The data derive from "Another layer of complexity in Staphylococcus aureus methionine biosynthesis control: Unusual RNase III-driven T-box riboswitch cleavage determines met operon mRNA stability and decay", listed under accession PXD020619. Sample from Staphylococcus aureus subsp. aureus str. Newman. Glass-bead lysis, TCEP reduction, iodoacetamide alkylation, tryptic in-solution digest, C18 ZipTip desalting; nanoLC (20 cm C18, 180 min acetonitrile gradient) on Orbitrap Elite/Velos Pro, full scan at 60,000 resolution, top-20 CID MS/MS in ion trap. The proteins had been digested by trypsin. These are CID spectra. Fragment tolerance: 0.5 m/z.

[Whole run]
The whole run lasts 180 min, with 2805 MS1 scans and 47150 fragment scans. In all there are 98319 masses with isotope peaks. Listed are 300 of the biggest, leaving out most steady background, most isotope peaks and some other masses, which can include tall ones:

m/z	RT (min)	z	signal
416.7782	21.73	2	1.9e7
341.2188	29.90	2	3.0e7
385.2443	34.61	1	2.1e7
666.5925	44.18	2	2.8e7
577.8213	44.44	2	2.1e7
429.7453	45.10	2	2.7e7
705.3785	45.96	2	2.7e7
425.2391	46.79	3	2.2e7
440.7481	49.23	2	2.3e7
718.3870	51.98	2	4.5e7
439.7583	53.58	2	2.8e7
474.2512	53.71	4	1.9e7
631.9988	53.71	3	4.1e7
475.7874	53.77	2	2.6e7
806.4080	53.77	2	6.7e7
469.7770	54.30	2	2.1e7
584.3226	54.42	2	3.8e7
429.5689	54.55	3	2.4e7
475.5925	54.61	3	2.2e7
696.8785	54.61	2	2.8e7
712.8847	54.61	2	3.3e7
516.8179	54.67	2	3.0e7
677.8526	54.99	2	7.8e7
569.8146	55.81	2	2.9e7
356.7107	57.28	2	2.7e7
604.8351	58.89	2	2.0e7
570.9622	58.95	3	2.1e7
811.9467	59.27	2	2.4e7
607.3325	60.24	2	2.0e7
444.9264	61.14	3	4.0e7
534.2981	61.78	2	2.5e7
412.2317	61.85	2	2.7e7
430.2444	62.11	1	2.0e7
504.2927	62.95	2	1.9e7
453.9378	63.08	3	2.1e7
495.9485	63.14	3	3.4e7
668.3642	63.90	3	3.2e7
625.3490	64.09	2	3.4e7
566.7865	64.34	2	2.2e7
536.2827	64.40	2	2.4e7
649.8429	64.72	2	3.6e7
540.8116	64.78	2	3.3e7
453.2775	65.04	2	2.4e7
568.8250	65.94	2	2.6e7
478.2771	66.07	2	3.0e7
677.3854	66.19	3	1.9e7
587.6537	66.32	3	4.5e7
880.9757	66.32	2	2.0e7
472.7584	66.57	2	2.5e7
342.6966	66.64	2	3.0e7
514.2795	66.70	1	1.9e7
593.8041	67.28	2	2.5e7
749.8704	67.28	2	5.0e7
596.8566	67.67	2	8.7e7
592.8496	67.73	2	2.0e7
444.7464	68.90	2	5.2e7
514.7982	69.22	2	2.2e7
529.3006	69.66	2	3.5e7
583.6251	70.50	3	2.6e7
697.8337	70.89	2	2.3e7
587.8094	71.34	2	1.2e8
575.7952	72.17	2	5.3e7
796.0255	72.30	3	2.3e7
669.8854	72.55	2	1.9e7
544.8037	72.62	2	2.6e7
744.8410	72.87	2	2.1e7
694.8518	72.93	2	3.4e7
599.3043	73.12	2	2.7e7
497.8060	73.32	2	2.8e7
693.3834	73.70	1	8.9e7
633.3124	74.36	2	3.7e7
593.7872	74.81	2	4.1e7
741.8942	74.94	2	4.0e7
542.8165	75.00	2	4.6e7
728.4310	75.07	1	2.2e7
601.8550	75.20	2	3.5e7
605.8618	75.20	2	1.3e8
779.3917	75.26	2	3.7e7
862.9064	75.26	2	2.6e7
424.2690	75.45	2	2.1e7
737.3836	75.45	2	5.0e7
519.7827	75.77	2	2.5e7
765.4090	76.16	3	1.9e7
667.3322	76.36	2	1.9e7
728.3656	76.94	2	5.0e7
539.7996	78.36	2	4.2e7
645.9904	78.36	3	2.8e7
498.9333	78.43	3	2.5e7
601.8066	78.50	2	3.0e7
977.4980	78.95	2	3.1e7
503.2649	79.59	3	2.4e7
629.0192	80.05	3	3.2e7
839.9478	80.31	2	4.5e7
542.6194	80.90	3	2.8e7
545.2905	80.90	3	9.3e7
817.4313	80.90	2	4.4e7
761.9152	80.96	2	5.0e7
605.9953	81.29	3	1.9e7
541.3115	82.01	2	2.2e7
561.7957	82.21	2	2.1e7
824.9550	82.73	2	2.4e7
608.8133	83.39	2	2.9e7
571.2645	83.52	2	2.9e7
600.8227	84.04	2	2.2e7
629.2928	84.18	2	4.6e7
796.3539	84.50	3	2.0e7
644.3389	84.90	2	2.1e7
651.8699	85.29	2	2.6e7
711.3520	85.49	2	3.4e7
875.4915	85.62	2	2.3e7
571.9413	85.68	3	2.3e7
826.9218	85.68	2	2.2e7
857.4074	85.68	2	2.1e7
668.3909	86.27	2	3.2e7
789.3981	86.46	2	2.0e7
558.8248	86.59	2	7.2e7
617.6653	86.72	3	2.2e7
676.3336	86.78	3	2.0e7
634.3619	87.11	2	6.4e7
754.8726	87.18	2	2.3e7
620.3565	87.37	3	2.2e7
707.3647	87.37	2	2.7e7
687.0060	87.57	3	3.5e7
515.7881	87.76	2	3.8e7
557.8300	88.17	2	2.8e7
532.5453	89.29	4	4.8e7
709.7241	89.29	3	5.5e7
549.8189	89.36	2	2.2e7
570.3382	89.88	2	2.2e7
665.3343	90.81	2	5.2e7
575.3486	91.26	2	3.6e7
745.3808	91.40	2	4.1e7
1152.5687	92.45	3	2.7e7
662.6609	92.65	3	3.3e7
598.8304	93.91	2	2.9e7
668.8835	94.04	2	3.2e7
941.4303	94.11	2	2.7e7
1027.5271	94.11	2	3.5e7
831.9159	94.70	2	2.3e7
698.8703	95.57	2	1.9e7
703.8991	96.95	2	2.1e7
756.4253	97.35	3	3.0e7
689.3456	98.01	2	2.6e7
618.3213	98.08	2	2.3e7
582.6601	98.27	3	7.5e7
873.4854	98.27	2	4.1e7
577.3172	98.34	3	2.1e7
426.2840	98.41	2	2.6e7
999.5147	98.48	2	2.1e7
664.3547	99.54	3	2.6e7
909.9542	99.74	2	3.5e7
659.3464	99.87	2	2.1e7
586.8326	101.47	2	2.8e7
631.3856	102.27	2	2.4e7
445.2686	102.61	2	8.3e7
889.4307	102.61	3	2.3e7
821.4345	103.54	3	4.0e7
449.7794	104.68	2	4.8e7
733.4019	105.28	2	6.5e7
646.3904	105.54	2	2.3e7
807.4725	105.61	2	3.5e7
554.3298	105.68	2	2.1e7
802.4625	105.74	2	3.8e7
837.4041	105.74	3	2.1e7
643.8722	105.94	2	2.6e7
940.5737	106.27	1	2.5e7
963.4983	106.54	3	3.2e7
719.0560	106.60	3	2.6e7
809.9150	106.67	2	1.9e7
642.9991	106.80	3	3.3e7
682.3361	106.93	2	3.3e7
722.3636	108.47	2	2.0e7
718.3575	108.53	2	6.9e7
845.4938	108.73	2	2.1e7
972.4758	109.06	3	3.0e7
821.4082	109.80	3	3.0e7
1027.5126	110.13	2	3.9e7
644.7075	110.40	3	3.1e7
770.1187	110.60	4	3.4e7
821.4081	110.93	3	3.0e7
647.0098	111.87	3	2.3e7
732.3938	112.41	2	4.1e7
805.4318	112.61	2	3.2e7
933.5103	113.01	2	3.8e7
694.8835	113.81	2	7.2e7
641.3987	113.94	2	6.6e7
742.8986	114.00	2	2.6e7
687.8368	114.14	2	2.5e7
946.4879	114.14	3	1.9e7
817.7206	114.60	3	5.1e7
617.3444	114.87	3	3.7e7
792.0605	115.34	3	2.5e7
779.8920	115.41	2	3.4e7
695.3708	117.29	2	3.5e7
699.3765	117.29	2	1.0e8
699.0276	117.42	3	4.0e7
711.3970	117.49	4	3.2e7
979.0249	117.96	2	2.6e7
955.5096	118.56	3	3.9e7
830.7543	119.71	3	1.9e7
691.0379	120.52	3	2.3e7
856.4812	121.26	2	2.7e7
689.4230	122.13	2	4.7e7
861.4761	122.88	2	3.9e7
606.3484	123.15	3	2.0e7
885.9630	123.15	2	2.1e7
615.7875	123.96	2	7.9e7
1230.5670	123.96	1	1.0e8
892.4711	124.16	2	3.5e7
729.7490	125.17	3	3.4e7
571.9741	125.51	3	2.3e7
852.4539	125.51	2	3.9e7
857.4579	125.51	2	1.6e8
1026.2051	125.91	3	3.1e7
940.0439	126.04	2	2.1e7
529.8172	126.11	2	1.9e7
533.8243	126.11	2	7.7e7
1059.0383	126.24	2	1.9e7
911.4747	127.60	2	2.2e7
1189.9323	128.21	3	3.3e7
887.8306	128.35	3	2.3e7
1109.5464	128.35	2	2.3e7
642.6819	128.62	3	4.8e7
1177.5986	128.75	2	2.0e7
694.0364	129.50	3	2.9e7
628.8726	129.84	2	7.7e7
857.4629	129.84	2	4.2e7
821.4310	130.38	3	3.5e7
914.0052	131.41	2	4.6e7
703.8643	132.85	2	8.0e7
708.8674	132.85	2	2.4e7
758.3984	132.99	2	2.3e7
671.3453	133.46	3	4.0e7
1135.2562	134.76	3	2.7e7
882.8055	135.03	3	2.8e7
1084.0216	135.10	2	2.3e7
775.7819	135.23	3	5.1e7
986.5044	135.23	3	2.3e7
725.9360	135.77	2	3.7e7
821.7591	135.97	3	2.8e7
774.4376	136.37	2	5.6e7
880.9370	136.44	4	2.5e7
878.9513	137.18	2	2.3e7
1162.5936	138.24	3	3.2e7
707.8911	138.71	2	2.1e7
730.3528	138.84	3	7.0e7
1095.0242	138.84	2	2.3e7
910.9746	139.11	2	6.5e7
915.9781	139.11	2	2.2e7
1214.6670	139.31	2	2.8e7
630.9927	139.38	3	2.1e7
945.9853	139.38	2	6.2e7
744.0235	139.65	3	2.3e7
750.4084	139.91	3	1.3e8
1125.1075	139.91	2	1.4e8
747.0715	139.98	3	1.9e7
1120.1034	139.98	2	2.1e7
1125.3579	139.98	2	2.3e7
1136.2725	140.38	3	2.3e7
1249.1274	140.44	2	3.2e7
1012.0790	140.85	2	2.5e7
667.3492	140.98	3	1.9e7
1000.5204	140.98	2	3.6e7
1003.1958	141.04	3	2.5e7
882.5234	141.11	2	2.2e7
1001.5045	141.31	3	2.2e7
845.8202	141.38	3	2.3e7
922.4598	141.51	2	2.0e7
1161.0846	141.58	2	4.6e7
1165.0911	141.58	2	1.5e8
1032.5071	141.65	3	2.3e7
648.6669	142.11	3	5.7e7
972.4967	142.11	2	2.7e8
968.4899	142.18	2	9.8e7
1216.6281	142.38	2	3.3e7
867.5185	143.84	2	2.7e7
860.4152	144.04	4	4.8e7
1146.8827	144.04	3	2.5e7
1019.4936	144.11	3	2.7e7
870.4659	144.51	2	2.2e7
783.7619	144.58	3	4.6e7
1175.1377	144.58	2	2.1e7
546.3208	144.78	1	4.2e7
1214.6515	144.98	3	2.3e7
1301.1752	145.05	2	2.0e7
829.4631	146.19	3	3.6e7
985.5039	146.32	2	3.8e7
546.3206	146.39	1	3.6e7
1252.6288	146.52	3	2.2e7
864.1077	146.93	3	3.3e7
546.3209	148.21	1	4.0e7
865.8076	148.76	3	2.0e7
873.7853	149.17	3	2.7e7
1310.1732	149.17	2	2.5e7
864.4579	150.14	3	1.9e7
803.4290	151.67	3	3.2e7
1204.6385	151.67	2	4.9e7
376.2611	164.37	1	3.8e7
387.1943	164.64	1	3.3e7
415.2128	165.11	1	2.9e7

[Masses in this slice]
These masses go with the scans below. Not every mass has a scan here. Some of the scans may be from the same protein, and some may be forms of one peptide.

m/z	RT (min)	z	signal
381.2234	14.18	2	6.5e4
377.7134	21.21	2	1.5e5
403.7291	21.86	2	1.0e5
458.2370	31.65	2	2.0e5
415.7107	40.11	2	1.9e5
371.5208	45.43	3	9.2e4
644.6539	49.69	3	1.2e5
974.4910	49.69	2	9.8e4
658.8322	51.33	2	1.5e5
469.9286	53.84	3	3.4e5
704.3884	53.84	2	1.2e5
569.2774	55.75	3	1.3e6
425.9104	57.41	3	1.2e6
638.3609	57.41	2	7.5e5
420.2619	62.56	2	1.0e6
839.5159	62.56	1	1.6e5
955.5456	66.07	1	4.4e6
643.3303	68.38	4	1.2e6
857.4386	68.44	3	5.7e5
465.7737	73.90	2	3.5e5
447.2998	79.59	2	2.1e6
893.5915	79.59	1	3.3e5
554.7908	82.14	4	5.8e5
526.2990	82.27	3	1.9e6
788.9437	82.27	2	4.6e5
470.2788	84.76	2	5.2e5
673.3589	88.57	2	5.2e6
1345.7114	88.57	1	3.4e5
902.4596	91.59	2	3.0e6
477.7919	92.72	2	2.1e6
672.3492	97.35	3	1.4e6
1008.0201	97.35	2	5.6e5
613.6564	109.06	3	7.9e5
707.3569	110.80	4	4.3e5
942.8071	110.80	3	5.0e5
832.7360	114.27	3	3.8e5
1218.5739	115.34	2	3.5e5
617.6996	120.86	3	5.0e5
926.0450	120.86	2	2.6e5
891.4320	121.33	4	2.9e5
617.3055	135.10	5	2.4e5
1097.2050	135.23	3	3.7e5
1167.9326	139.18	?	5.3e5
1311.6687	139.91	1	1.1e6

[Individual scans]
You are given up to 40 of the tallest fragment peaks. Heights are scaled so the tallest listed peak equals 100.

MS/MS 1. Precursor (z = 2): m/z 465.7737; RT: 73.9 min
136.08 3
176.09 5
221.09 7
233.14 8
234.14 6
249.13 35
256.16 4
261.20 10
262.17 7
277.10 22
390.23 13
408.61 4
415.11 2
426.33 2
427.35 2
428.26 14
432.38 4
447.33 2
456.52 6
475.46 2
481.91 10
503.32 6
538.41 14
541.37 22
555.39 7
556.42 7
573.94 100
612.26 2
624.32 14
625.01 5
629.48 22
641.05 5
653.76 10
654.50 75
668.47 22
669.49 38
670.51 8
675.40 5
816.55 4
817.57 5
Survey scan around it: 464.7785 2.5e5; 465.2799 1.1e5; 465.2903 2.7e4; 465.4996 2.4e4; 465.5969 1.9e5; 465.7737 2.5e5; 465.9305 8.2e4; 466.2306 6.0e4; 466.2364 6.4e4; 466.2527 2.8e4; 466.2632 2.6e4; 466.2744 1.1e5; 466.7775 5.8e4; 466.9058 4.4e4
Marked peaks: {"y2": 256.16, "y4": 428.26, "y5": 541.37, "y6": 654.50, "y7": 817.57, "b2": 277.10, "b3": 390.23, "b4": 503.32, "b6": 675.40, "a2": 249.13, "immonium Y": 136.08}
Top hit: LYLIGDTK[Label:13C(6)15N(2)]
Posterior probability: 99%

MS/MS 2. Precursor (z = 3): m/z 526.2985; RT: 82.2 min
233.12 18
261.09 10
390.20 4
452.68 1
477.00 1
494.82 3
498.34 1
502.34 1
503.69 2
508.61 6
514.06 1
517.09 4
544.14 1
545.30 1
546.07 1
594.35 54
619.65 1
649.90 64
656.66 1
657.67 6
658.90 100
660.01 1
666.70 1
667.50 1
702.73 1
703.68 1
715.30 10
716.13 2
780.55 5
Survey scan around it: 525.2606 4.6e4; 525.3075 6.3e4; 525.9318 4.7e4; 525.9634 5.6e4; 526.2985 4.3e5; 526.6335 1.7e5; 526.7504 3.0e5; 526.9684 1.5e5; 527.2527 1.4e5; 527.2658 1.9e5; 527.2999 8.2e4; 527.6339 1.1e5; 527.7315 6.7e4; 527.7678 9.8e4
Marked peaks: {"y10^2": 594.35, "y11^2": 658.90, "y12^2": 715.30, "b2": 261.09, "b3": 390.20, "y11-H2O^2": 649.90, "a2": 233.12}
Top hit: FIEPSVEEIK[Label:13C(6)15N(2)]LEK[Label:13C(6)15N(2)]
Posterior probability: 99%

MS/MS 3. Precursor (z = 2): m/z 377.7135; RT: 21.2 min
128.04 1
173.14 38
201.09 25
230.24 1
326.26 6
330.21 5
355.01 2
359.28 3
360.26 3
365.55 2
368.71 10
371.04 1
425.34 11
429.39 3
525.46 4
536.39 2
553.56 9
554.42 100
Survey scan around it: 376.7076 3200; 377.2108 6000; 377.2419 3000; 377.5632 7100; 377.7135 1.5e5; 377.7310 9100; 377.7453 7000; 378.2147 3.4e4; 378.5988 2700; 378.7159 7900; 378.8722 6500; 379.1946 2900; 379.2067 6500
Marked peaks: {"y3": 326.26, "y4": 425.34, "y5": 554.42, "b2": 201.09, "b3": 330.21, "b4": 429.39, "y5-H2O": 536.39, "a2": 173.14, "precursor-H2O^2": 368.71}
Top hit: SIEVGNK[Label:13C(6)15N(2)]
Posterior probability: 98%

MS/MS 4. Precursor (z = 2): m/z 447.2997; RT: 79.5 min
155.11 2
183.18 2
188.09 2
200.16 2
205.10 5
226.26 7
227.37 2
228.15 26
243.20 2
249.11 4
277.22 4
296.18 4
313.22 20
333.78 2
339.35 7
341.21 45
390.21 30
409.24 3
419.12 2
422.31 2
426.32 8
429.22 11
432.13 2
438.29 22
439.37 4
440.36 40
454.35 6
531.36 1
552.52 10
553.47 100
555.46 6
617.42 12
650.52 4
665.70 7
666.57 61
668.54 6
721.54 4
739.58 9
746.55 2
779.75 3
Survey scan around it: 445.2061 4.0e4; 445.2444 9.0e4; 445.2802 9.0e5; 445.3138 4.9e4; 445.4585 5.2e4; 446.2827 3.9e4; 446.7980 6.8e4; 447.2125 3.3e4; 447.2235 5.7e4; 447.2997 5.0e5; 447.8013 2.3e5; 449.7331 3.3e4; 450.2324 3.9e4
Marked peaks: {"y1": 155.11, "y2": 226.26, "y3": 339.35, "y4": 440.36, "y5": 553.47, "y5^2": 277.22, "y6": 666.57, "y7": 779.75, "y7^2": 390.21, "b3": 228.15, "b4": 341.21, "b5": 454.35, "b6": 555.46, "b7": 668.54, "b8": 739.58, "b7-H2O": 650.52, "b8-H2O": 721.54, "a4": 313.22, "a5": 426.32, "precursor-H2O^2": 438.29}
Top hit: GGLLITLAK[Label:13C(6)15N(2)]
Posterior probability: 99%

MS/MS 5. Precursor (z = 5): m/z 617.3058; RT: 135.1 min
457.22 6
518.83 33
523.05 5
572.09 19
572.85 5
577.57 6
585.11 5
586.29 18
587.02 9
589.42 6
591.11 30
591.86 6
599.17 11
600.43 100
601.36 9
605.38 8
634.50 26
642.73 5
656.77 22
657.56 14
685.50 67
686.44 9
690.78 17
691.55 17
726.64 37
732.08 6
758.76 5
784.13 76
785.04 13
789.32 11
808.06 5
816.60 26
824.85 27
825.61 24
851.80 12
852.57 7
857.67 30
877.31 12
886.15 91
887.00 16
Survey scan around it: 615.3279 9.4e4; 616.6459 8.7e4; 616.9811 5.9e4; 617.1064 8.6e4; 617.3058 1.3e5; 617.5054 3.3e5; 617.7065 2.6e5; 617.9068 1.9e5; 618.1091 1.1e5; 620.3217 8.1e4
Marked peaks: {"y7": 877.31, "y10^2": 634.50, "y12^2": 726.64, "y13^2": 784.13, "y13^3": 523.05, "y14^2": 857.67, "y14^3": 572.09, "y15^2": 886.15, "y15^3": 591.11, "b9^2": 518.83, "b10^2": 600.43, "b11^2": 656.77, "b12^2": 685.50, "b14^2": 816.60, "b15^2": 851.80}
Top hit: DR[Label:13C(6)15N(4)]HENIGFGYIGFDALNYIVHHDSFK[Label:13C(6)15N(2)]
Posterior probability: 90%

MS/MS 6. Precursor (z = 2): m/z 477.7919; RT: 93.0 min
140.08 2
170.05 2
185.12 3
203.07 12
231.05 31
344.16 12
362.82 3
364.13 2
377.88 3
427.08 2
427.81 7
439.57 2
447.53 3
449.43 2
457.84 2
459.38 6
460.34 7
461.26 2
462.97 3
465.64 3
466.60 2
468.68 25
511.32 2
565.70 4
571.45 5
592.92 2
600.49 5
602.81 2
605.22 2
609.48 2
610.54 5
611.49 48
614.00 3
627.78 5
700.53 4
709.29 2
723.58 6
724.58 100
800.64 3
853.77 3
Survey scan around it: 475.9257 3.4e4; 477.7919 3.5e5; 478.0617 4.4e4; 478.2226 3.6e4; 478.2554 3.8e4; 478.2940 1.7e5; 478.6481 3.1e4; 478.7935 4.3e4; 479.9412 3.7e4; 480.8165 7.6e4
Marked peaks: {"y5": 611.49, "y6": 724.58, "y6^2": 362.82, "b2": 231.05, "b3": 344.16, "b7": 800.64, "a2": 203.07, "precursor-H2O^2": 468.68}
Top hit: TELPFLVK[Label:13C(6)15N(2)]
Posterior probability: 95%

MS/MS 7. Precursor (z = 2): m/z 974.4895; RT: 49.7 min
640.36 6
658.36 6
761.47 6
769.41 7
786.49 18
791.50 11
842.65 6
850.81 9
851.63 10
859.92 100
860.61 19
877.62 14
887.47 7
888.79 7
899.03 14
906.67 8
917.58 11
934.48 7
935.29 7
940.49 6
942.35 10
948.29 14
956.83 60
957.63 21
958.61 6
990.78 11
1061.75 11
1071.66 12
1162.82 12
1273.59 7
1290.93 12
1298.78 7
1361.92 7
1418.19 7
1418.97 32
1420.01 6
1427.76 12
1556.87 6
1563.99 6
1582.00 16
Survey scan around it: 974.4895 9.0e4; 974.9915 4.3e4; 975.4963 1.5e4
Marked peaks: {"y7": 877.62, "y8": 990.78, "y9": 1061.75, "y10": 1162.82, "y11": 1290.93, "y12": 1361.92, "y13": 1418.97, "y14": 1582.00, "y14^2": 791.50, "y15^2": 859.92, "y16^2": 917.58, "b6": 658.36, "b7": 786.49, "b8": 887.47, "b10": 1071.66, "b12": 1298.78, "b13": 1427.76, "b14": 1556.87, "y14-H2O": 1563.99, "b6-H2O": 640.36, "b7-NH3": 769.41, "b9-H2O": 940.49, "y13+i": 1420.01}
Top hit: NDHYGAQTALNLEETK[Label:13C(6)15N(2)]K[Label:13C(6)15N(2)]
Posterior probability: 99%

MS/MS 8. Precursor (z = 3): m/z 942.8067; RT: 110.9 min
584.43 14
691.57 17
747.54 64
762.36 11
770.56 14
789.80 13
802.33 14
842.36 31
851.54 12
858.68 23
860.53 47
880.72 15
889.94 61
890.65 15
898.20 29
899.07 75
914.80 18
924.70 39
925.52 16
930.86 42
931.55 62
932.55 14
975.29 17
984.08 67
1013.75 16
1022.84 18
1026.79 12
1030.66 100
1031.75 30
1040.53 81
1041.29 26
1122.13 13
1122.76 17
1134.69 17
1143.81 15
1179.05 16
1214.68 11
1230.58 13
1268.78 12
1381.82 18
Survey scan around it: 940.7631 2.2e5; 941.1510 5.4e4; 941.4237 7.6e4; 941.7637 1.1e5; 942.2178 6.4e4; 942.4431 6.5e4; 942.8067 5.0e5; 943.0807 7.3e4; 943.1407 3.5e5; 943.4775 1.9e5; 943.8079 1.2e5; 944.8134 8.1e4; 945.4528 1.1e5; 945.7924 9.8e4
Marked peaks: {"y5": 584.43, "y6": 747.54, "y7": 860.53, "y8": 931.55, "y9": 1030.66, "y10": 1143.81, "y18^2": 924.70, "b7": 851.54, "b11": 1268.78, "b12": 1381.82, "b12^2": 691.57, "b14^2": 770.56, "b16^2": 842.36, "b17^2": 899.07, "b19^2": 984.08, "b20^2": 1040.53, "b21^2": 1122.13, "b22^2": 1179.05, "b19-H2O^2": 975.29, "b23^2 or y23-H2O^2": 1214.68, "y8+i": 932.55, "y9+i": 1031.75}
Top hit: DK[Label:13C(6)15N(2)]EGHIYQDSSIGTGSIVAIYNAVDR[Label:13C(6)15N(4)]
Posterior probability: 99%

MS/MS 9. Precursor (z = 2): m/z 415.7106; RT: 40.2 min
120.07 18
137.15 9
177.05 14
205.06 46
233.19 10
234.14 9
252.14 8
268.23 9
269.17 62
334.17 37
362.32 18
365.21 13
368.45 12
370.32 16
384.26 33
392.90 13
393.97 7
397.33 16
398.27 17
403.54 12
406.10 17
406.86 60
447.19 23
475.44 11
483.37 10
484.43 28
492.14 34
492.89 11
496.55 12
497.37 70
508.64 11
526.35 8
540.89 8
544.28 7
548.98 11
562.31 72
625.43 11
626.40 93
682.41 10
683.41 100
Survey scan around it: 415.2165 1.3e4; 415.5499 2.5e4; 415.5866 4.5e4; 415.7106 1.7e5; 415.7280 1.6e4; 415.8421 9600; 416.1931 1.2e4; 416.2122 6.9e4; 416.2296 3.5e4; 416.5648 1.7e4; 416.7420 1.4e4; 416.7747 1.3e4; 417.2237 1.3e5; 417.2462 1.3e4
Marked peaks: {"y2": 269.17, "y3": 384.26, "y4": 497.37, "y5": 626.40, "y6": 683.41, "b2": 205.06, "b3": 334.17, "b4": 447.19, "b5": 562.31, "y1-H2O": 137.15, "y2-NH3": 252.14, "b5-H2O": 544.28, "precursor-H2O^2": 406.86}
Top hit: FGELDNK[Label:13C(6)15N(2)]
Posterior probability: 99%

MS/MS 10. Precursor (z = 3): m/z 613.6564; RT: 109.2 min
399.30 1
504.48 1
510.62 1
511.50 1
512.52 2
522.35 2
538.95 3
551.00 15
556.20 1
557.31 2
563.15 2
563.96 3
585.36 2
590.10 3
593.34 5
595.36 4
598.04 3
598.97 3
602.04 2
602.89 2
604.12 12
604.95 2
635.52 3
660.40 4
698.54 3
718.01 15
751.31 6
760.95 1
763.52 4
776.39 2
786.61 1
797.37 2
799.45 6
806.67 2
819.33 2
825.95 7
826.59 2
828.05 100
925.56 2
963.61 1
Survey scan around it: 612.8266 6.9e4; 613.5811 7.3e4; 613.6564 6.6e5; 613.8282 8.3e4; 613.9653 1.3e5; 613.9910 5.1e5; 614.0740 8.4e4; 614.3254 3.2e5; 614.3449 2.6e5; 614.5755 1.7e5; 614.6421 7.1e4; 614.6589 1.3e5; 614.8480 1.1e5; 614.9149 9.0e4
Marked peaks: {"y5": 635.52, "y6": 763.52, "y10^2": 604.12, "y11^2": 660.40, "y12^2": 718.01, "y13^2": 799.45, "y14^2": 828.05, "b10^2": 538.95}
Top hit: ALGYDIDKEAQIDLFK
Posterior probability: 99%

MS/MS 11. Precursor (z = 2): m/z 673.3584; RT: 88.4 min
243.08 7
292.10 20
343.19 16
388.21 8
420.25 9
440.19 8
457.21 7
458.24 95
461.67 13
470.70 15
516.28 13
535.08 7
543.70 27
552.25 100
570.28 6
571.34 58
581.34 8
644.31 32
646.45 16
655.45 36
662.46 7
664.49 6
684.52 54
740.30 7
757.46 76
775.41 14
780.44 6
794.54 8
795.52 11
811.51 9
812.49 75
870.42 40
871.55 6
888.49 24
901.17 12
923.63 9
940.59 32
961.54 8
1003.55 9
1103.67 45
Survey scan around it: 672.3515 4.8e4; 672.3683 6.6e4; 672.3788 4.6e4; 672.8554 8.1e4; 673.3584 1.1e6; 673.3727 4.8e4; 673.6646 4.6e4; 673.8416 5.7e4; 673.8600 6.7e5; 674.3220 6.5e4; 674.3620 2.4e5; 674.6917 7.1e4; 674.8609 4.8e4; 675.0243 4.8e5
Marked peaks: {"y3": 343.19, "y4": 458.24, "y5": 571.34, "y6": 684.52, "y7": 812.49, "y8": 940.59, "y8^2": 470.70, "y9": 1103.67, "y9^2": 552.25, "b2": 243.08, "b5": 662.46, "b6": 775.41, "b7": 888.49, "b8": 1003.55, "y4-H2O": 440.19, "y7-H2O": 794.54, "y7-NH3": 795.52, "b3-H2O": 388.21, "b4-H2O": 516.28, "b5-H2O": 644.31, "b6-H2O": 757.46, "b7-H2O": 870.42, "precursor-H2O^2": 664.49}
Top hit: EIYQQLIDSTK[Label:13C(6)15N(2)]
Posterior probability: 99%

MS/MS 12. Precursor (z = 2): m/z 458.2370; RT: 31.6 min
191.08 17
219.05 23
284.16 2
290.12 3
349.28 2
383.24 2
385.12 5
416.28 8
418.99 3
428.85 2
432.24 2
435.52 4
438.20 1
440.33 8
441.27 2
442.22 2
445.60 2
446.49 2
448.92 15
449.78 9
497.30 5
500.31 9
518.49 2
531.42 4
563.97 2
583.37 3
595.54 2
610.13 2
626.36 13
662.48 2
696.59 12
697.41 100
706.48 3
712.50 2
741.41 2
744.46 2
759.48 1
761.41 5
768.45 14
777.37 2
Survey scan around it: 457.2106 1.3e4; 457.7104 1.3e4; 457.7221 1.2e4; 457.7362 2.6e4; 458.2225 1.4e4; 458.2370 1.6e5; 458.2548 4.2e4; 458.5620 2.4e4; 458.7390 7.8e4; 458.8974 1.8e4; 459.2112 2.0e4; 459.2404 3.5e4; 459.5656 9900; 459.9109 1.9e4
Marked peaks: {"y2": 284.16, "y3": 383.24, "y4": 497.30, "y5": 626.36, "y6": 697.41, "y7": 768.45, "b2": 219.05, "b3": 290.12, "b7": 761.41, "a2": 191.08}
Top hit: FAAENVEK[Label:13C(6)15N(2)]
Posterior probability: 99%

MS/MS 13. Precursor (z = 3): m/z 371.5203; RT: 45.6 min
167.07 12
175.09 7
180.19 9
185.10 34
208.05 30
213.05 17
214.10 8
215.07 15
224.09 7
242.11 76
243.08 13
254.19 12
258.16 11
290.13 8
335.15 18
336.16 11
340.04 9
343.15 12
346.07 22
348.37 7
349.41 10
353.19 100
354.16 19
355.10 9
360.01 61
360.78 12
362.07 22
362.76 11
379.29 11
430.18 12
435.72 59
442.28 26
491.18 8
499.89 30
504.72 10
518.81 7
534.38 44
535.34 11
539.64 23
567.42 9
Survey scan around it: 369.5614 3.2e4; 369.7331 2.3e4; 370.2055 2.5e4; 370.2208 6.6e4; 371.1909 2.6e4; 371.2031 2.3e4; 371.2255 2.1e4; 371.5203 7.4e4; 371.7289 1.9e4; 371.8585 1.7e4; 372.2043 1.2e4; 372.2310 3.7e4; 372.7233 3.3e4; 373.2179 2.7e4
Marked peaks: {"y2": 254.19, "y3^2": 185.10, "y4^2": 242.11, "y7^2": 442.28, "y8^2": 499.89, "b7^2": 430.18, "b2-NH3": 213.05}
Top hit: NDYTHIDVK[Label:13C(6)15N(2)]
Posterior probability: 98%

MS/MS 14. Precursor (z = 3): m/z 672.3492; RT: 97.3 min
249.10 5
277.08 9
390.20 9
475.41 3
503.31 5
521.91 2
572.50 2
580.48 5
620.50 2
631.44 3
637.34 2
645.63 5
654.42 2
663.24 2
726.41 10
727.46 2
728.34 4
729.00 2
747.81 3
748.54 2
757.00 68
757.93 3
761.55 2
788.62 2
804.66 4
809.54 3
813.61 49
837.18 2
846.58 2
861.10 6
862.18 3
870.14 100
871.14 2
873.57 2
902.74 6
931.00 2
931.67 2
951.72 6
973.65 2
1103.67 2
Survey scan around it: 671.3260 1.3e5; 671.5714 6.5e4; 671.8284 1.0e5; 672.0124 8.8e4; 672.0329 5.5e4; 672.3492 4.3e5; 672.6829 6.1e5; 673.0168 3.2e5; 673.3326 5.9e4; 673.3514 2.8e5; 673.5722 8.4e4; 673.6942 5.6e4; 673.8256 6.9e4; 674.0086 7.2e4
Relative to scan 1, the neutral mass is about 1084.49 Da heavier. Shared peaks include that scan's b2, b3 and b4.
Marked peaks: {"y7": 726.41, "y13^2": 728.34, "y14^2": 757.00, "y15^2": 813.61, "y16^2": 870.14, "y16^3": 580.48, "y17^2": 951.72, "b2": 277.08, "b3": 390.20, "b4": 503.31, "b11^2": 645.63, "y14-H2O^2": 747.81, "y16-H2O^2": 861.10, "a2": 249.10, "y7+i": 727.46}
Top hit: LYLIGDTK[Label:13C(6)15N(2)]DDFGGSQLEK[Label:13C(6)15N(2)]
Posterior probability: 99%

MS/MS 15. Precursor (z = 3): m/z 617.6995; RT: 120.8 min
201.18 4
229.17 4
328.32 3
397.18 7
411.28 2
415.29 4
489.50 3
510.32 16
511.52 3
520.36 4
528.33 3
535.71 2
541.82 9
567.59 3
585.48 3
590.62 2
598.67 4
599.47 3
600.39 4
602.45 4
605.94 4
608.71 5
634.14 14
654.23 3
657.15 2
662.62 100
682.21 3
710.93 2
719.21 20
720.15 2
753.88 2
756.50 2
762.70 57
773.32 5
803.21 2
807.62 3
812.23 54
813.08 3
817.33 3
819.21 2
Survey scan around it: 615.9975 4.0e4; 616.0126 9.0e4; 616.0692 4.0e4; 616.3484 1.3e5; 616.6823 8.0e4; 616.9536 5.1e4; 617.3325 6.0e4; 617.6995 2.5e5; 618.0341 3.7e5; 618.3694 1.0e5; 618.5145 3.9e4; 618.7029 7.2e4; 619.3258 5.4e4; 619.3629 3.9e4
Marked peaks: {"y5": 602.45, "y9^2": 520.36, "y10^2": 598.67, "y11^2": 634.14, "y12^2": 662.62, "y13^2": 719.21, "y14^2": 762.70, "y15^2": 812.23, "y15^3": 541.82, "b2": 229.17, "b3": 328.32, "b4": 415.29, "b5": 528.33, "b13^2": 682.21, "b5-H2O": 510.32, "a2": 201.18}
Top hit: DIVSIGARPINLLNSLR
Posterior probability: 99%

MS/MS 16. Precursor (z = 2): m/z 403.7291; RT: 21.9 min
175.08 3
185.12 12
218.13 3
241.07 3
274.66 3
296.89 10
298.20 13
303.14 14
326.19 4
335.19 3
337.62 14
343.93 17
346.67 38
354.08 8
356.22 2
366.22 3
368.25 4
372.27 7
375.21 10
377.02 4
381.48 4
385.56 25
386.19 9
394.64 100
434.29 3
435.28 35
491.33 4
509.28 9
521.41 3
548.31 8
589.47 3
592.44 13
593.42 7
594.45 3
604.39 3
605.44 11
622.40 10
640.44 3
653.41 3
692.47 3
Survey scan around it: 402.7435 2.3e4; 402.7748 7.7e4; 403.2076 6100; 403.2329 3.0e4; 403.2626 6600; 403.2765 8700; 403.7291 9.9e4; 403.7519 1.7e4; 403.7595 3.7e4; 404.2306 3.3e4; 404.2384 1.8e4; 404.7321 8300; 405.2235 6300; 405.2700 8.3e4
Marked peaks: {"y1": 185.12, "y2": 298.20, "y3": 435.28, "y4": 548.31, "y4^2": 274.66, "y5": 605.44, "y6": 692.47, "y6^2": 346.67, "y7^2": 375.21, "b5": 372.27, "b6": 509.28, "b7": 622.40, "b4-H2O": 241.07, "b6-H2O": 491.33, "b7-H2O": 604.39, "precursor-H2O^2": 394.64}
Top hit: GGSGLHLR[Label:13C(6)15N(4)]
Posterior probability: 99%

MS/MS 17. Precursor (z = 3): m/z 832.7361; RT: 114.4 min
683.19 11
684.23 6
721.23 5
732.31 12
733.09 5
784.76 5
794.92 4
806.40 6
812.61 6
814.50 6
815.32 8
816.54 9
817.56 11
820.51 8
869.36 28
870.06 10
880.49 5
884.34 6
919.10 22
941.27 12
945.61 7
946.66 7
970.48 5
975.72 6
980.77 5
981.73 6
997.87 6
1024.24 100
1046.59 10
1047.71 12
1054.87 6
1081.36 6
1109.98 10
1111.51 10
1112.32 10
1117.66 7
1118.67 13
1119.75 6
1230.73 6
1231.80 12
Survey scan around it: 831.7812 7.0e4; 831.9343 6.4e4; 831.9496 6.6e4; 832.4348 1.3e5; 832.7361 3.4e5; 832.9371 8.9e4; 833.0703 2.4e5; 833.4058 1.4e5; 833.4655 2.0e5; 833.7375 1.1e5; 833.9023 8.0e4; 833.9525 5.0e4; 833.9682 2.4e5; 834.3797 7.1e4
Marked peaks: {"y14^2": 812.61, "y15^2": 869.36, "y17^2": 975.72, "y18^2": 1024.24, "y18^3": 683.19, "y20^2": 1109.98, "y16^2 or b17-H2O^2": 919.10}
Top hit: YDGNPLVNAMC[Carbamidomethyl]VGVINHDMIQK[Label:13C(6)15N(2)]
Posterior probability: 90%

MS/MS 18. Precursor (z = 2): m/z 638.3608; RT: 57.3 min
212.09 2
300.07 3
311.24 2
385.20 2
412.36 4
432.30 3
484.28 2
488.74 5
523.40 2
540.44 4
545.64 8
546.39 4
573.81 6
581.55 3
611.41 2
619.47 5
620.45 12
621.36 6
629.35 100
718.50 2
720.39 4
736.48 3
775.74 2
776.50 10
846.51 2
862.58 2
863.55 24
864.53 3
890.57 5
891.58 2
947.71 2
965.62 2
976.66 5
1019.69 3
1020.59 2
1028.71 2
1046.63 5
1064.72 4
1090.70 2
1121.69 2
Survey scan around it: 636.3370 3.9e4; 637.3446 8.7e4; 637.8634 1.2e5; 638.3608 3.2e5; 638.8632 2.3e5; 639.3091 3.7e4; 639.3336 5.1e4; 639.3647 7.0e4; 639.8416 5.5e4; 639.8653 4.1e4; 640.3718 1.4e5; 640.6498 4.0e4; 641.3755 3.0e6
Marked peaks: {"y2": 212.09, "y3": 311.24, "y4": 412.36, "y5": 540.44, "y7": 776.50, "y8": 863.55, "y8^2": 432.30, "y9": 976.66, "y10^2": 545.64, "y11^2": 573.81, "b7": 736.48, "b8": 864.53, "b9": 965.62, "b10": 1064.72, "b11": 1121.69, "y5-NH3": 523.40, "b6-H2O": 619.47, "b6-NH3": 620.45, "b7-H2O": 718.50, "b10-H2O": 1046.63, "precursor-H2O^2": 629.35}
Top hit: EGLLSHVQTVGK[Label:13C(6)15N(2)]
Posterior probability: 99%

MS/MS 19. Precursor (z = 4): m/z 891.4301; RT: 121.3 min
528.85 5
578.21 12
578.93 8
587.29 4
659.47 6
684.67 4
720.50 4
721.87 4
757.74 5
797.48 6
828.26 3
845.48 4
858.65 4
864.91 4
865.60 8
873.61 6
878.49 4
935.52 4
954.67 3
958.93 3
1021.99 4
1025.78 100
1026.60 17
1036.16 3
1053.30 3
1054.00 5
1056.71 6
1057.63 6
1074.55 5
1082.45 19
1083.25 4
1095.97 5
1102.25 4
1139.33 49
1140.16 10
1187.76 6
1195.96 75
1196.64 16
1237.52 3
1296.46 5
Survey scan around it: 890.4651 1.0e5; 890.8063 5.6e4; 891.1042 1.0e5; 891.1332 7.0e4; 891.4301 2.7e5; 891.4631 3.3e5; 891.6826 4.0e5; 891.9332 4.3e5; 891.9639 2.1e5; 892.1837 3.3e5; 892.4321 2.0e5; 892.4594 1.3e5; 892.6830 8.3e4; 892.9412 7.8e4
Marked peaks: {"y17^2": 1025.78, "y18^2": 1082.45, "y19^2": 1139.33, "y20^2": 1195.96, "b6": 659.47, "b8": 845.48, "b11": 1074.55}
Top hit: C[Carbamidomethyl]VQTAVDAGATVINIPDTVGYSYHDEYAHIFK[Label:13C(6)15N(2)]
Posterior probability: 90%

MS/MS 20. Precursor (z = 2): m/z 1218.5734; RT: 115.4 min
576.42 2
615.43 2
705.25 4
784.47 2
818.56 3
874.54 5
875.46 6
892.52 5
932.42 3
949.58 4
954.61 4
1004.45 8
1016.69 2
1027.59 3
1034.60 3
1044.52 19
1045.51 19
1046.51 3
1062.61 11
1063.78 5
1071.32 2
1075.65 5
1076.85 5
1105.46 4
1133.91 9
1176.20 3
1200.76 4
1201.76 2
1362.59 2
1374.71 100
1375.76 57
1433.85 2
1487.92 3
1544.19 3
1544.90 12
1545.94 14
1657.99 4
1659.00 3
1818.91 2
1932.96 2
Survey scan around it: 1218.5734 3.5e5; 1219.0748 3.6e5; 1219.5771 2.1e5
Marked peaks: {"y4": 576.42, "y6": 818.56, "y8": 1004.45, "y9": 1075.65, "y12": 1374.71, "y13": 1487.92, "y14": 1544.90, "y15": 1657.99, "y19^2": 1076.85, "y21^2": 1133.91, "b9": 892.52, "b10": 949.58, "b11": 1062.61, "b9-H2O": 874.54, "b9-NH3": 875.46, "b10-NH3": 932.42, "b11-H2O": 1044.52, "a11": 1034.60, "b11+i": 1063.78, "y12+i": 1375.76, "y14+i": 1545.94, "y15+i": 1659.00}
Top hit: GIGGYGNC[Carbamidomethyl]IGIPTTAGEIEFDER[Label:13C(6)15N(4)]
Posterior probability: 99%

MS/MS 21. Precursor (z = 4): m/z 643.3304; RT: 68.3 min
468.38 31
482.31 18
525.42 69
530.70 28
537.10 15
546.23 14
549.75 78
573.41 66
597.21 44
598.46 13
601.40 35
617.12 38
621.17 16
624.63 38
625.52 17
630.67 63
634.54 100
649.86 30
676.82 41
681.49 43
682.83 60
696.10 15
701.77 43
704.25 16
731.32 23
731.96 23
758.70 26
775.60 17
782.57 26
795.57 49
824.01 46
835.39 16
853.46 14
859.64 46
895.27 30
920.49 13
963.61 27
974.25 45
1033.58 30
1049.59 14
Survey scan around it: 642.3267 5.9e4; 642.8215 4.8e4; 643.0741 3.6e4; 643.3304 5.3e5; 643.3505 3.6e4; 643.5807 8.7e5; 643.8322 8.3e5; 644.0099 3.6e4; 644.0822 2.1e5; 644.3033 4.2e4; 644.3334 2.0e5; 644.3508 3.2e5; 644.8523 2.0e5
Marked peaks: {"y4": 468.38, "y5": 525.42, "y7": 681.49, "y8": 782.57, "y9": 853.46, "b6": 704.25, "b10^2": 537.10, "b11^2": 601.40, "b13^2": 731.32, "b14^2": 795.57, "b14^3": 530.70, "b15^2": 824.01, "b15^3": 549.75, "b16^2": 859.64, "b16^3": 573.41, "b17^2": 895.27, "b17^3": 597.21, "b19^2": 974.25, "b20^3": 682.83, "b21^3": 701.77, "b23^3": 758.70, "y11-H2O": 963.61, "b12^2 or b19^3": 649.86}
Top hit: VESHNHPSAIEPYQGAATGVGGIIR[Label:13C(6)15N(4)]
Posterior probability: 99%

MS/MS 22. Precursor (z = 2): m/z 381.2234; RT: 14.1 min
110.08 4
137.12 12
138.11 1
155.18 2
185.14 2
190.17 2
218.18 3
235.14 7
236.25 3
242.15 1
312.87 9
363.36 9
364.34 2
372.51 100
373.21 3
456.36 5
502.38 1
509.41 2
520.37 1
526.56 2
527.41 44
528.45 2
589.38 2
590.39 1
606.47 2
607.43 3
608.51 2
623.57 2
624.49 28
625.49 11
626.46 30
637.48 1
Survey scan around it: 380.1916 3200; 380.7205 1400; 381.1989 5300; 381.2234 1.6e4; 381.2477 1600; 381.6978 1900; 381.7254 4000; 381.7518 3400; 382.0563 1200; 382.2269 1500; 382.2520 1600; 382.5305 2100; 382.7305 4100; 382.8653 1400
Marked peaks: {"y1": 155.18, "y5": 527.41, "y6": 624.49, "y6^2": 312.87, "b2": 235.14, "b5": 520.37, "y1-H2O": 137.12, "y5-H2O": 509.41, "y6-H2O": 606.47, "b2-NH3": 218.18, "b5-H2O": 502.38, "b6-H2O": 589.38, "precursor-H2O^2": 372.51, "y5+i": 528.45, "y6+i": 625.49}
Top hit: HPTIASK[Label:13C(6)15N(2)]
Posterior probability: 99%

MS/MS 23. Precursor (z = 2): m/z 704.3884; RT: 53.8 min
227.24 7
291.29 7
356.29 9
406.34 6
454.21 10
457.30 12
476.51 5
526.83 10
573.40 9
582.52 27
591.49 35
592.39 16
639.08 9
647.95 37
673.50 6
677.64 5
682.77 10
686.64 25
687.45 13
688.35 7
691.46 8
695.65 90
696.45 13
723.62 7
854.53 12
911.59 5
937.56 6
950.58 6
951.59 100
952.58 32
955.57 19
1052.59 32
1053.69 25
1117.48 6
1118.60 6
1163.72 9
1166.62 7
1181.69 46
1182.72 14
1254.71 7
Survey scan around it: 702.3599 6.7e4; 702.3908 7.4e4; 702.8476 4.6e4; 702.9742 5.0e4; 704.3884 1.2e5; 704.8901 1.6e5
Marked peaks: {"y2": 291.29, "y3": 406.34, "y5": 592.39, "y6": 691.46, "y7": 854.53, "y8": 951.59, "y8^2": 476.51, "y9": 1052.59, "y9^2": 526.83, "y10": 1181.69, "y10^2": 591.49, "y11^2": 647.95, "b2": 227.24, "b3": 356.29, "b4": 457.30, "b10": 1117.48, "y6-H2O": 673.50, "y10-H2O": 1163.72, "y10-H2O^2": 582.52, "y11-H2O^2": 639.08, "precursor-H2O^2": 695.65, "y8+i": 952.58, "y9+i": 1053.69, "y10+i": 1182.72}
Top hit: ILETPYVGEDK[Label:13C(6)15N(2)]K[Label:13C(6)15N(2)]
Posterior probability: 99%

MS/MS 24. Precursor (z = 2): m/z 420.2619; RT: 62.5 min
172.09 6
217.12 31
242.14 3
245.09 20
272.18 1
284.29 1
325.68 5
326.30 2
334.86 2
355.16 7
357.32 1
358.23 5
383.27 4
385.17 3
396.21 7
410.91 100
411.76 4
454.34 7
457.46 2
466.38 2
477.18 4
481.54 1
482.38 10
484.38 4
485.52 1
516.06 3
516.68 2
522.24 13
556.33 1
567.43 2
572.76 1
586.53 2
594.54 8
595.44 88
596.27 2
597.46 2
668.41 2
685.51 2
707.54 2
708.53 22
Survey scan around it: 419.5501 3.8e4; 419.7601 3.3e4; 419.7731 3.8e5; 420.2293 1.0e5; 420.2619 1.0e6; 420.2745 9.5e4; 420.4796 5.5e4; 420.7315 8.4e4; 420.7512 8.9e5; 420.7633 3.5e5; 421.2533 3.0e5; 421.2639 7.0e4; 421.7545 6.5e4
Marked peaks: {"y3": 383.27, "y4": 482.38, "y5": 595.44, "y6": 708.53, "b2": 245.09, "b3": 358.23, "b6": 685.51, "a2": 217.12, "precursor-H2O^2": 410.91, "y5+i": 596.27}
Top hit: MLLVVEK[Label:13C(6)15N(2)]
Posterior probability: 99%

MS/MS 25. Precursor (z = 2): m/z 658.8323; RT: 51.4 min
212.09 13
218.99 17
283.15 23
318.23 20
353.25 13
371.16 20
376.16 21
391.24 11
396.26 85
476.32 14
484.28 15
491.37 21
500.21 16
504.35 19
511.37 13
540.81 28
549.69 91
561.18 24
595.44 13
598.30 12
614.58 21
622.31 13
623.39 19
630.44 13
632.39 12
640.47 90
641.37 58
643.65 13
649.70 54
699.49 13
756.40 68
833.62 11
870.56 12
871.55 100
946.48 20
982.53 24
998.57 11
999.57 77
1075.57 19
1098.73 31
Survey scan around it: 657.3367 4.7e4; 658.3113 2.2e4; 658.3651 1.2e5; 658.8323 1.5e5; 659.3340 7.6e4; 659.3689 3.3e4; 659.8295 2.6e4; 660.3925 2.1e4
Marked peaks: {"y3": 371.16, "y4": 484.28, "y5": 598.30, "y6": 699.49, "y7": 756.40, "y8": 871.55, "y9": 999.57, "y9^2": 500.21, "y10": 1098.73, "y10^2": 549.69, "y11^2": 623.39, "b2": 218.99, "b3": 318.23, "b5": 561.18, "b8": 833.62, "b9": 946.48, "b10": 1075.57, "y3-H2O": 353.25, "y9-NH3": 982.53, "precursor-H2O^2": 649.70}
Top hit: AFVQDGTNIESK[Label:13C(6)15N(2)]
Posterior probability: 99%

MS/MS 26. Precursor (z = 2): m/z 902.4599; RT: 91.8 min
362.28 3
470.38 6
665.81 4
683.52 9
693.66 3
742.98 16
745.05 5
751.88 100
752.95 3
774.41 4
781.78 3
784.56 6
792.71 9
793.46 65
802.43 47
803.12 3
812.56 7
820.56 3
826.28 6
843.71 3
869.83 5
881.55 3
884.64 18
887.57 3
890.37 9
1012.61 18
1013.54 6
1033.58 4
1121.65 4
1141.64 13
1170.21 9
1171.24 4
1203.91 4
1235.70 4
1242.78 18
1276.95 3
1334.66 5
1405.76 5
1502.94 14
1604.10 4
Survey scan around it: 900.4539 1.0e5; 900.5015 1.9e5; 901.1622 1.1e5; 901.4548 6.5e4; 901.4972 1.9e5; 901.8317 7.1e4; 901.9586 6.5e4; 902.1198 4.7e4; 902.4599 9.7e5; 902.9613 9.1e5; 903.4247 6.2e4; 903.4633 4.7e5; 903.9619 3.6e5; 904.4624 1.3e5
Marked peaks: {"y4": 470.38, "y6": 683.52, "y7": 812.56, "y9": 1012.61, "y10": 1141.64, "y11": 1242.78, "y12": 1405.76, "y13": 1502.94, "y13^2": 751.88, "y14": 1604.10, "y14^2": 802.43, "b7": 792.71, "b10": 1121.65, "b11": 1235.70, "b12": 1334.66, "y8-H2O": 881.55, "y13-H2O^2": 742.98, "y14-H2O^2": 793.46, "b7-H2O": 774.41, "b8-H2O": 887.57, "y9+i": 1013.54}
Top hit: VTTPYTEISENVSDIK[Label:13C(6)15N(2)]
Posterior probability: 99%

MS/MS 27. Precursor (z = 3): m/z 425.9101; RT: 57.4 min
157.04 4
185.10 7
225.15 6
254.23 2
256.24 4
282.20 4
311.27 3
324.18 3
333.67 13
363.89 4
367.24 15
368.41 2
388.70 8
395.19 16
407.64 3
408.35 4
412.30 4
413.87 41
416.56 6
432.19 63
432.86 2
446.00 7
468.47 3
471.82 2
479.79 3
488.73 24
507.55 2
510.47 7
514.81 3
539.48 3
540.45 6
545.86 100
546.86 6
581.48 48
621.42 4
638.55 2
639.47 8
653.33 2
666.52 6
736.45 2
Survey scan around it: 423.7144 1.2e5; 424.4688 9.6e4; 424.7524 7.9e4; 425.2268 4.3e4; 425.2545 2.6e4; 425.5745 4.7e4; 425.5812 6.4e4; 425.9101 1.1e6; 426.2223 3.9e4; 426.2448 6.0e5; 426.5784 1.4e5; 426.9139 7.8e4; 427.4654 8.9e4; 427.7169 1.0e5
Same neutral mass as scan 18, in a different charge state and at about the same time. Recurring here: that scan's b7, y4, y5 and y8^2.
Marked peaks: {"y4": 412.30, "y5": 540.45, "y6": 639.47, "y7^2": 388.70, "y8^2": 432.19, "y9^2": 488.73, "b7": 736.45, "b3-H2O": 282.20, "b4-H2O or y4-NH3": 395.19}
Top hit: EGLLSHVQTVGK[Label:13C(6)15N(2)]
Posterior probability: 99%

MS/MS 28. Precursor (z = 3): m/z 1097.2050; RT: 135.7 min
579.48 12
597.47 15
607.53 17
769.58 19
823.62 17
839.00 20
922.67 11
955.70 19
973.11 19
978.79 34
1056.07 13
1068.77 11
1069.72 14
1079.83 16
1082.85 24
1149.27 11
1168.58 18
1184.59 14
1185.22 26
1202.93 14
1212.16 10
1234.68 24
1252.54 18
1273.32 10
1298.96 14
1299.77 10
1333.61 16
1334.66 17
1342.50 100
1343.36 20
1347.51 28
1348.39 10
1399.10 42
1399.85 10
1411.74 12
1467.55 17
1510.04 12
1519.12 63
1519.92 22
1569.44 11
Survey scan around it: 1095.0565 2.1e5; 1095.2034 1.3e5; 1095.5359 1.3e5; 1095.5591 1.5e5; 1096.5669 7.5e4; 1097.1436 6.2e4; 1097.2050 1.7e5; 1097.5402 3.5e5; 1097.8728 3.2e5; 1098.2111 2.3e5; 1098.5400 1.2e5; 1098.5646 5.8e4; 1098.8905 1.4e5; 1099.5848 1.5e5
Marked peaks: {"y5": 597.47, "y7": 769.58, "y9": 955.70, "y10": 1068.77, "y15^2": 839.00, "y20^2": 1149.27, "y21^2": 1184.59, "y23^2": 1298.96, "y24^2": 1342.50, "y25^2": 1399.10, "y26^2": 1467.55, "b6": 607.53, "b8": 823.62, "b9": 922.67, "b18^2": 978.79, "b25^2": 1347.51, "b26^2": 1411.74, "b28^2": 1519.12, "y19-H2O^2": 1082.85, "b22-H2O^2": 1202.93, "b28-H2O^2": 1510.04, "y5-H2O or a6": 579.48}
Top hit: SGLVHISEVADNYVENVEEHLSVGDEVDVK[Label:13C(6)15N(2)]
Posterior probability: 99%

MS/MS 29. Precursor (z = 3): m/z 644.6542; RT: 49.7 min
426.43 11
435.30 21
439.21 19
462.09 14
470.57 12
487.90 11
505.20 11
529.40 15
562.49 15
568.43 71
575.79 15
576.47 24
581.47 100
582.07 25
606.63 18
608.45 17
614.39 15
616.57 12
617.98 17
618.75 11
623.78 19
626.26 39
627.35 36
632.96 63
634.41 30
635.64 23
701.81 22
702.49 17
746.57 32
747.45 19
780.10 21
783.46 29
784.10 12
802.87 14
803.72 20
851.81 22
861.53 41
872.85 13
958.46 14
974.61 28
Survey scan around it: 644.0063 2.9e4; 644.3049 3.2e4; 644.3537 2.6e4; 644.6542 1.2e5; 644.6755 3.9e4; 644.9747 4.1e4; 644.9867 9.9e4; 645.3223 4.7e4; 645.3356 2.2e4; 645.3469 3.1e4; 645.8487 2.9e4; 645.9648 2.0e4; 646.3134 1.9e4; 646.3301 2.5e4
Compared with scan 7, the neutral mass is about 16.02 Da lighter. Moved by the same mass, divided by the ion's charge: that scan's y7 to 861.53, y8 to 974.61, y14^2 to 783.46.
Marked peaks: {"y4": 505.20, "y5": 634.41, "y7": 861.53, "y8": 974.61, "y8^2": 487.90, "y13^2": 701.81, "y14^2": 783.46, "y15^3": 568.43, "b9": 958.46}
Top hit: NDHYGAQTALNLEETKK
Posterior probability: 99%

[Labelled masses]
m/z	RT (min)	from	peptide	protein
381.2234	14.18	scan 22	HPTIASK[Label:13C(6)15N(2)]	purL
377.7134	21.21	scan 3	SIEVGNK[Label:13C(6)15N(2)]	Polyribonucleotide nucleotidyltransferase (A0A0H3K746)
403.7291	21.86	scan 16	GGSGLHLR[Label:13C(6)15N(4)]	purL
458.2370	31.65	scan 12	FAAENVEK[Label:13C(6)15N(2)]	leuA
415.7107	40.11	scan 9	FGELDNK[Label:13C(6)15N(2)]	purL
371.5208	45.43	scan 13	NDYTHIDVK[Label:13C(6)15N(2)]	purL
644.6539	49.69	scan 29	NDHYGAQTALNLEETKK	leuA
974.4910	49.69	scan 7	NDHYGAQTALNLEETK[Label:13C(6)15N(2)]K[Label:13C(6)15N(2)]	leuA
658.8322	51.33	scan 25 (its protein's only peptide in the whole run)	AFVQDGTNIESK[Label:13C(6)15N(2)]	Uncharacterized protein (A0A0H3KAE9) (rests on one peptide)
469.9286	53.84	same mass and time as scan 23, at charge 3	ILETPYVGEDK[Label:13C(6)15N(2)]K[Label:13C(6)15N(2)]	nfo
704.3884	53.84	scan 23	ILETPYVGEDK[Label:13C(6)15N(2)]K[Label:13C(6)15N(2)]	nfo
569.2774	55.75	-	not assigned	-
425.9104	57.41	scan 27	EGLLSHVQTVGK[Label:13C(6)15N(2)]	purL
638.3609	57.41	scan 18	EGLLSHVQTVGK[Label:13C(6)15N(2)]	purL
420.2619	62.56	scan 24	MLLVVEK[Label:13C(6)15N(2)]	purL
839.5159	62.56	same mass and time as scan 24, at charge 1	MLLVVEK[Label:13C(6)15N(2)]	purL
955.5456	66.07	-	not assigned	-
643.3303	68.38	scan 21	VESHNHPSAIEPYQGAATGVGGIIR[Label:13C(6)15N(4)]	purL
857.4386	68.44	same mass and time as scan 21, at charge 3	VESHNHPSAIEPYQGAATGVGGIIR[Label:13C(6)15N(4)]	purL
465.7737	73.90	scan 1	LYLIGDTK[Label:13C(6)15N(2)]	purL
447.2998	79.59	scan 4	GGLLITLAK[Label:13C(6)15N(2)]	purL
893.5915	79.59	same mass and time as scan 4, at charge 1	GGLLITLAK[Label:13C(6)15N(2)]	purL
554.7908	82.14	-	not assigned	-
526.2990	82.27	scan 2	FIEPSVEEIK[Label:13C(6)15N(2)]LEK[Label:13C(6)15N(2)]	purL
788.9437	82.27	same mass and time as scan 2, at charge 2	FIEPSVEEIK[Label:13C(6)15N(2)]LEK[Label:13C(6)15N(2)]	purL
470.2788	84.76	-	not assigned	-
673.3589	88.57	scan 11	EIYQQLIDSTK[Label:13C(6)15N(2)]	purL
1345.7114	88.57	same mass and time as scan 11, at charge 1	EIYQQLIDSTK[Label:13C(6)15N(2)]	purL
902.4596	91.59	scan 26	VTTPYTEISENVSDIK[Label:13C(6)15N(2)]	purL
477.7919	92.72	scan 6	TELPFLVK[Label:13C(6)15N(2)]	leuA
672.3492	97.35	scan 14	LYLIGDTK[Label:13C(6)15N(2)]DDFGGSQLEK[Label:13C(6)15N(2)]	purL
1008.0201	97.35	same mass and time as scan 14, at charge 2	LYLIGDTK[Label:13C(6)15N(2)]DDFGGSQLEK[Label:13C(6)15N(2)]	purL
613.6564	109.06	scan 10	ALGYDIDKEAQIDLFK	leuA
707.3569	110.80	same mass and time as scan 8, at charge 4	DK[Label:13C(6)15N(2)]EGHIYQDSSIGTGSIVAIYNAVDR[Label:13C(6)15N(4)]	leuA
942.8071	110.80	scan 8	DK[Label:13C(6)15N(2)]EGHIYQDSSIGTGSIVAIYNAVDR[Label:13C(6)15N(4)]	leuA
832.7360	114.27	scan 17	YDGNPLVNAMC[Carbamidomethyl]VGVINHDMIQK[Label:13C(6)15N(2)]	purL
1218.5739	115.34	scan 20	GIGGYGNC[Carbamidomethyl]IGIPTTAGEIEFDER[Label:13C(6)15N(4)]	purL
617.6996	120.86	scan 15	DIVSIGARPINLLNSLR	purL
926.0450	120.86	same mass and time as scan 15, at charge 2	DIVSIGARPINLLNSLR	purL
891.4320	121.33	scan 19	C[Carbamidomethyl]VQTAVDAGATVINIPDTVGYSYHDEYAHIFK[Label:13C(6)15N(2)]	leuA
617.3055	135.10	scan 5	DR[Label:13C(6)15N(4)]HENIGFGYIGFDALNYIVHHDSFK[Label:13C(6)15N(2)]	nfo
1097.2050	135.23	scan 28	SGLVHISEVADNYVENVEEHLSVGDEVDVK[Label:13C(6)15N(2)]	Polyribonucleotide nucleotidyltransferase (A0A0H3K746)
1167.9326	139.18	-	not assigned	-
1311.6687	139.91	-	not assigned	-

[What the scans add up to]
- Scans 1, 2, 4, 9, 11, 13, 14, 15, 16, 17, 18, 20, 21, 22, 24, 26 and 27: 16 peptides of Phosphoribosylformylglycinamidine synthase subunit PurL (purL, A6QFS7). These scans cover residues 4-16, 97-145, 157-201, 290-297, 322-328, 395-403, 412-418, 506-516, 574-591, 622-642 and 699-714 of its 729 residues.
- Scans 3 and 28: 2 peptides of Polyribonucleotide nucleotidyltransferase (NWMN_0470, A0A0H3K746). These scans cover residues 2-8 and 30-59 of its 133 residues.
- Scans 5 and 23: 2 peptides of Probable endonuclease 4 (nfo, A6QHA0). These scans cover residues 226-251 and 256-267 of its 296 residues.
- Scans 6, 7, 8, 10, 12, 19 and 29: 6 peptides of 2-isopropylmalate synthase (leuA, A6QIQ3). These scans cover residues 146-185, 252-268, 343-358, 413-438 and 499-506 of its 509 residues.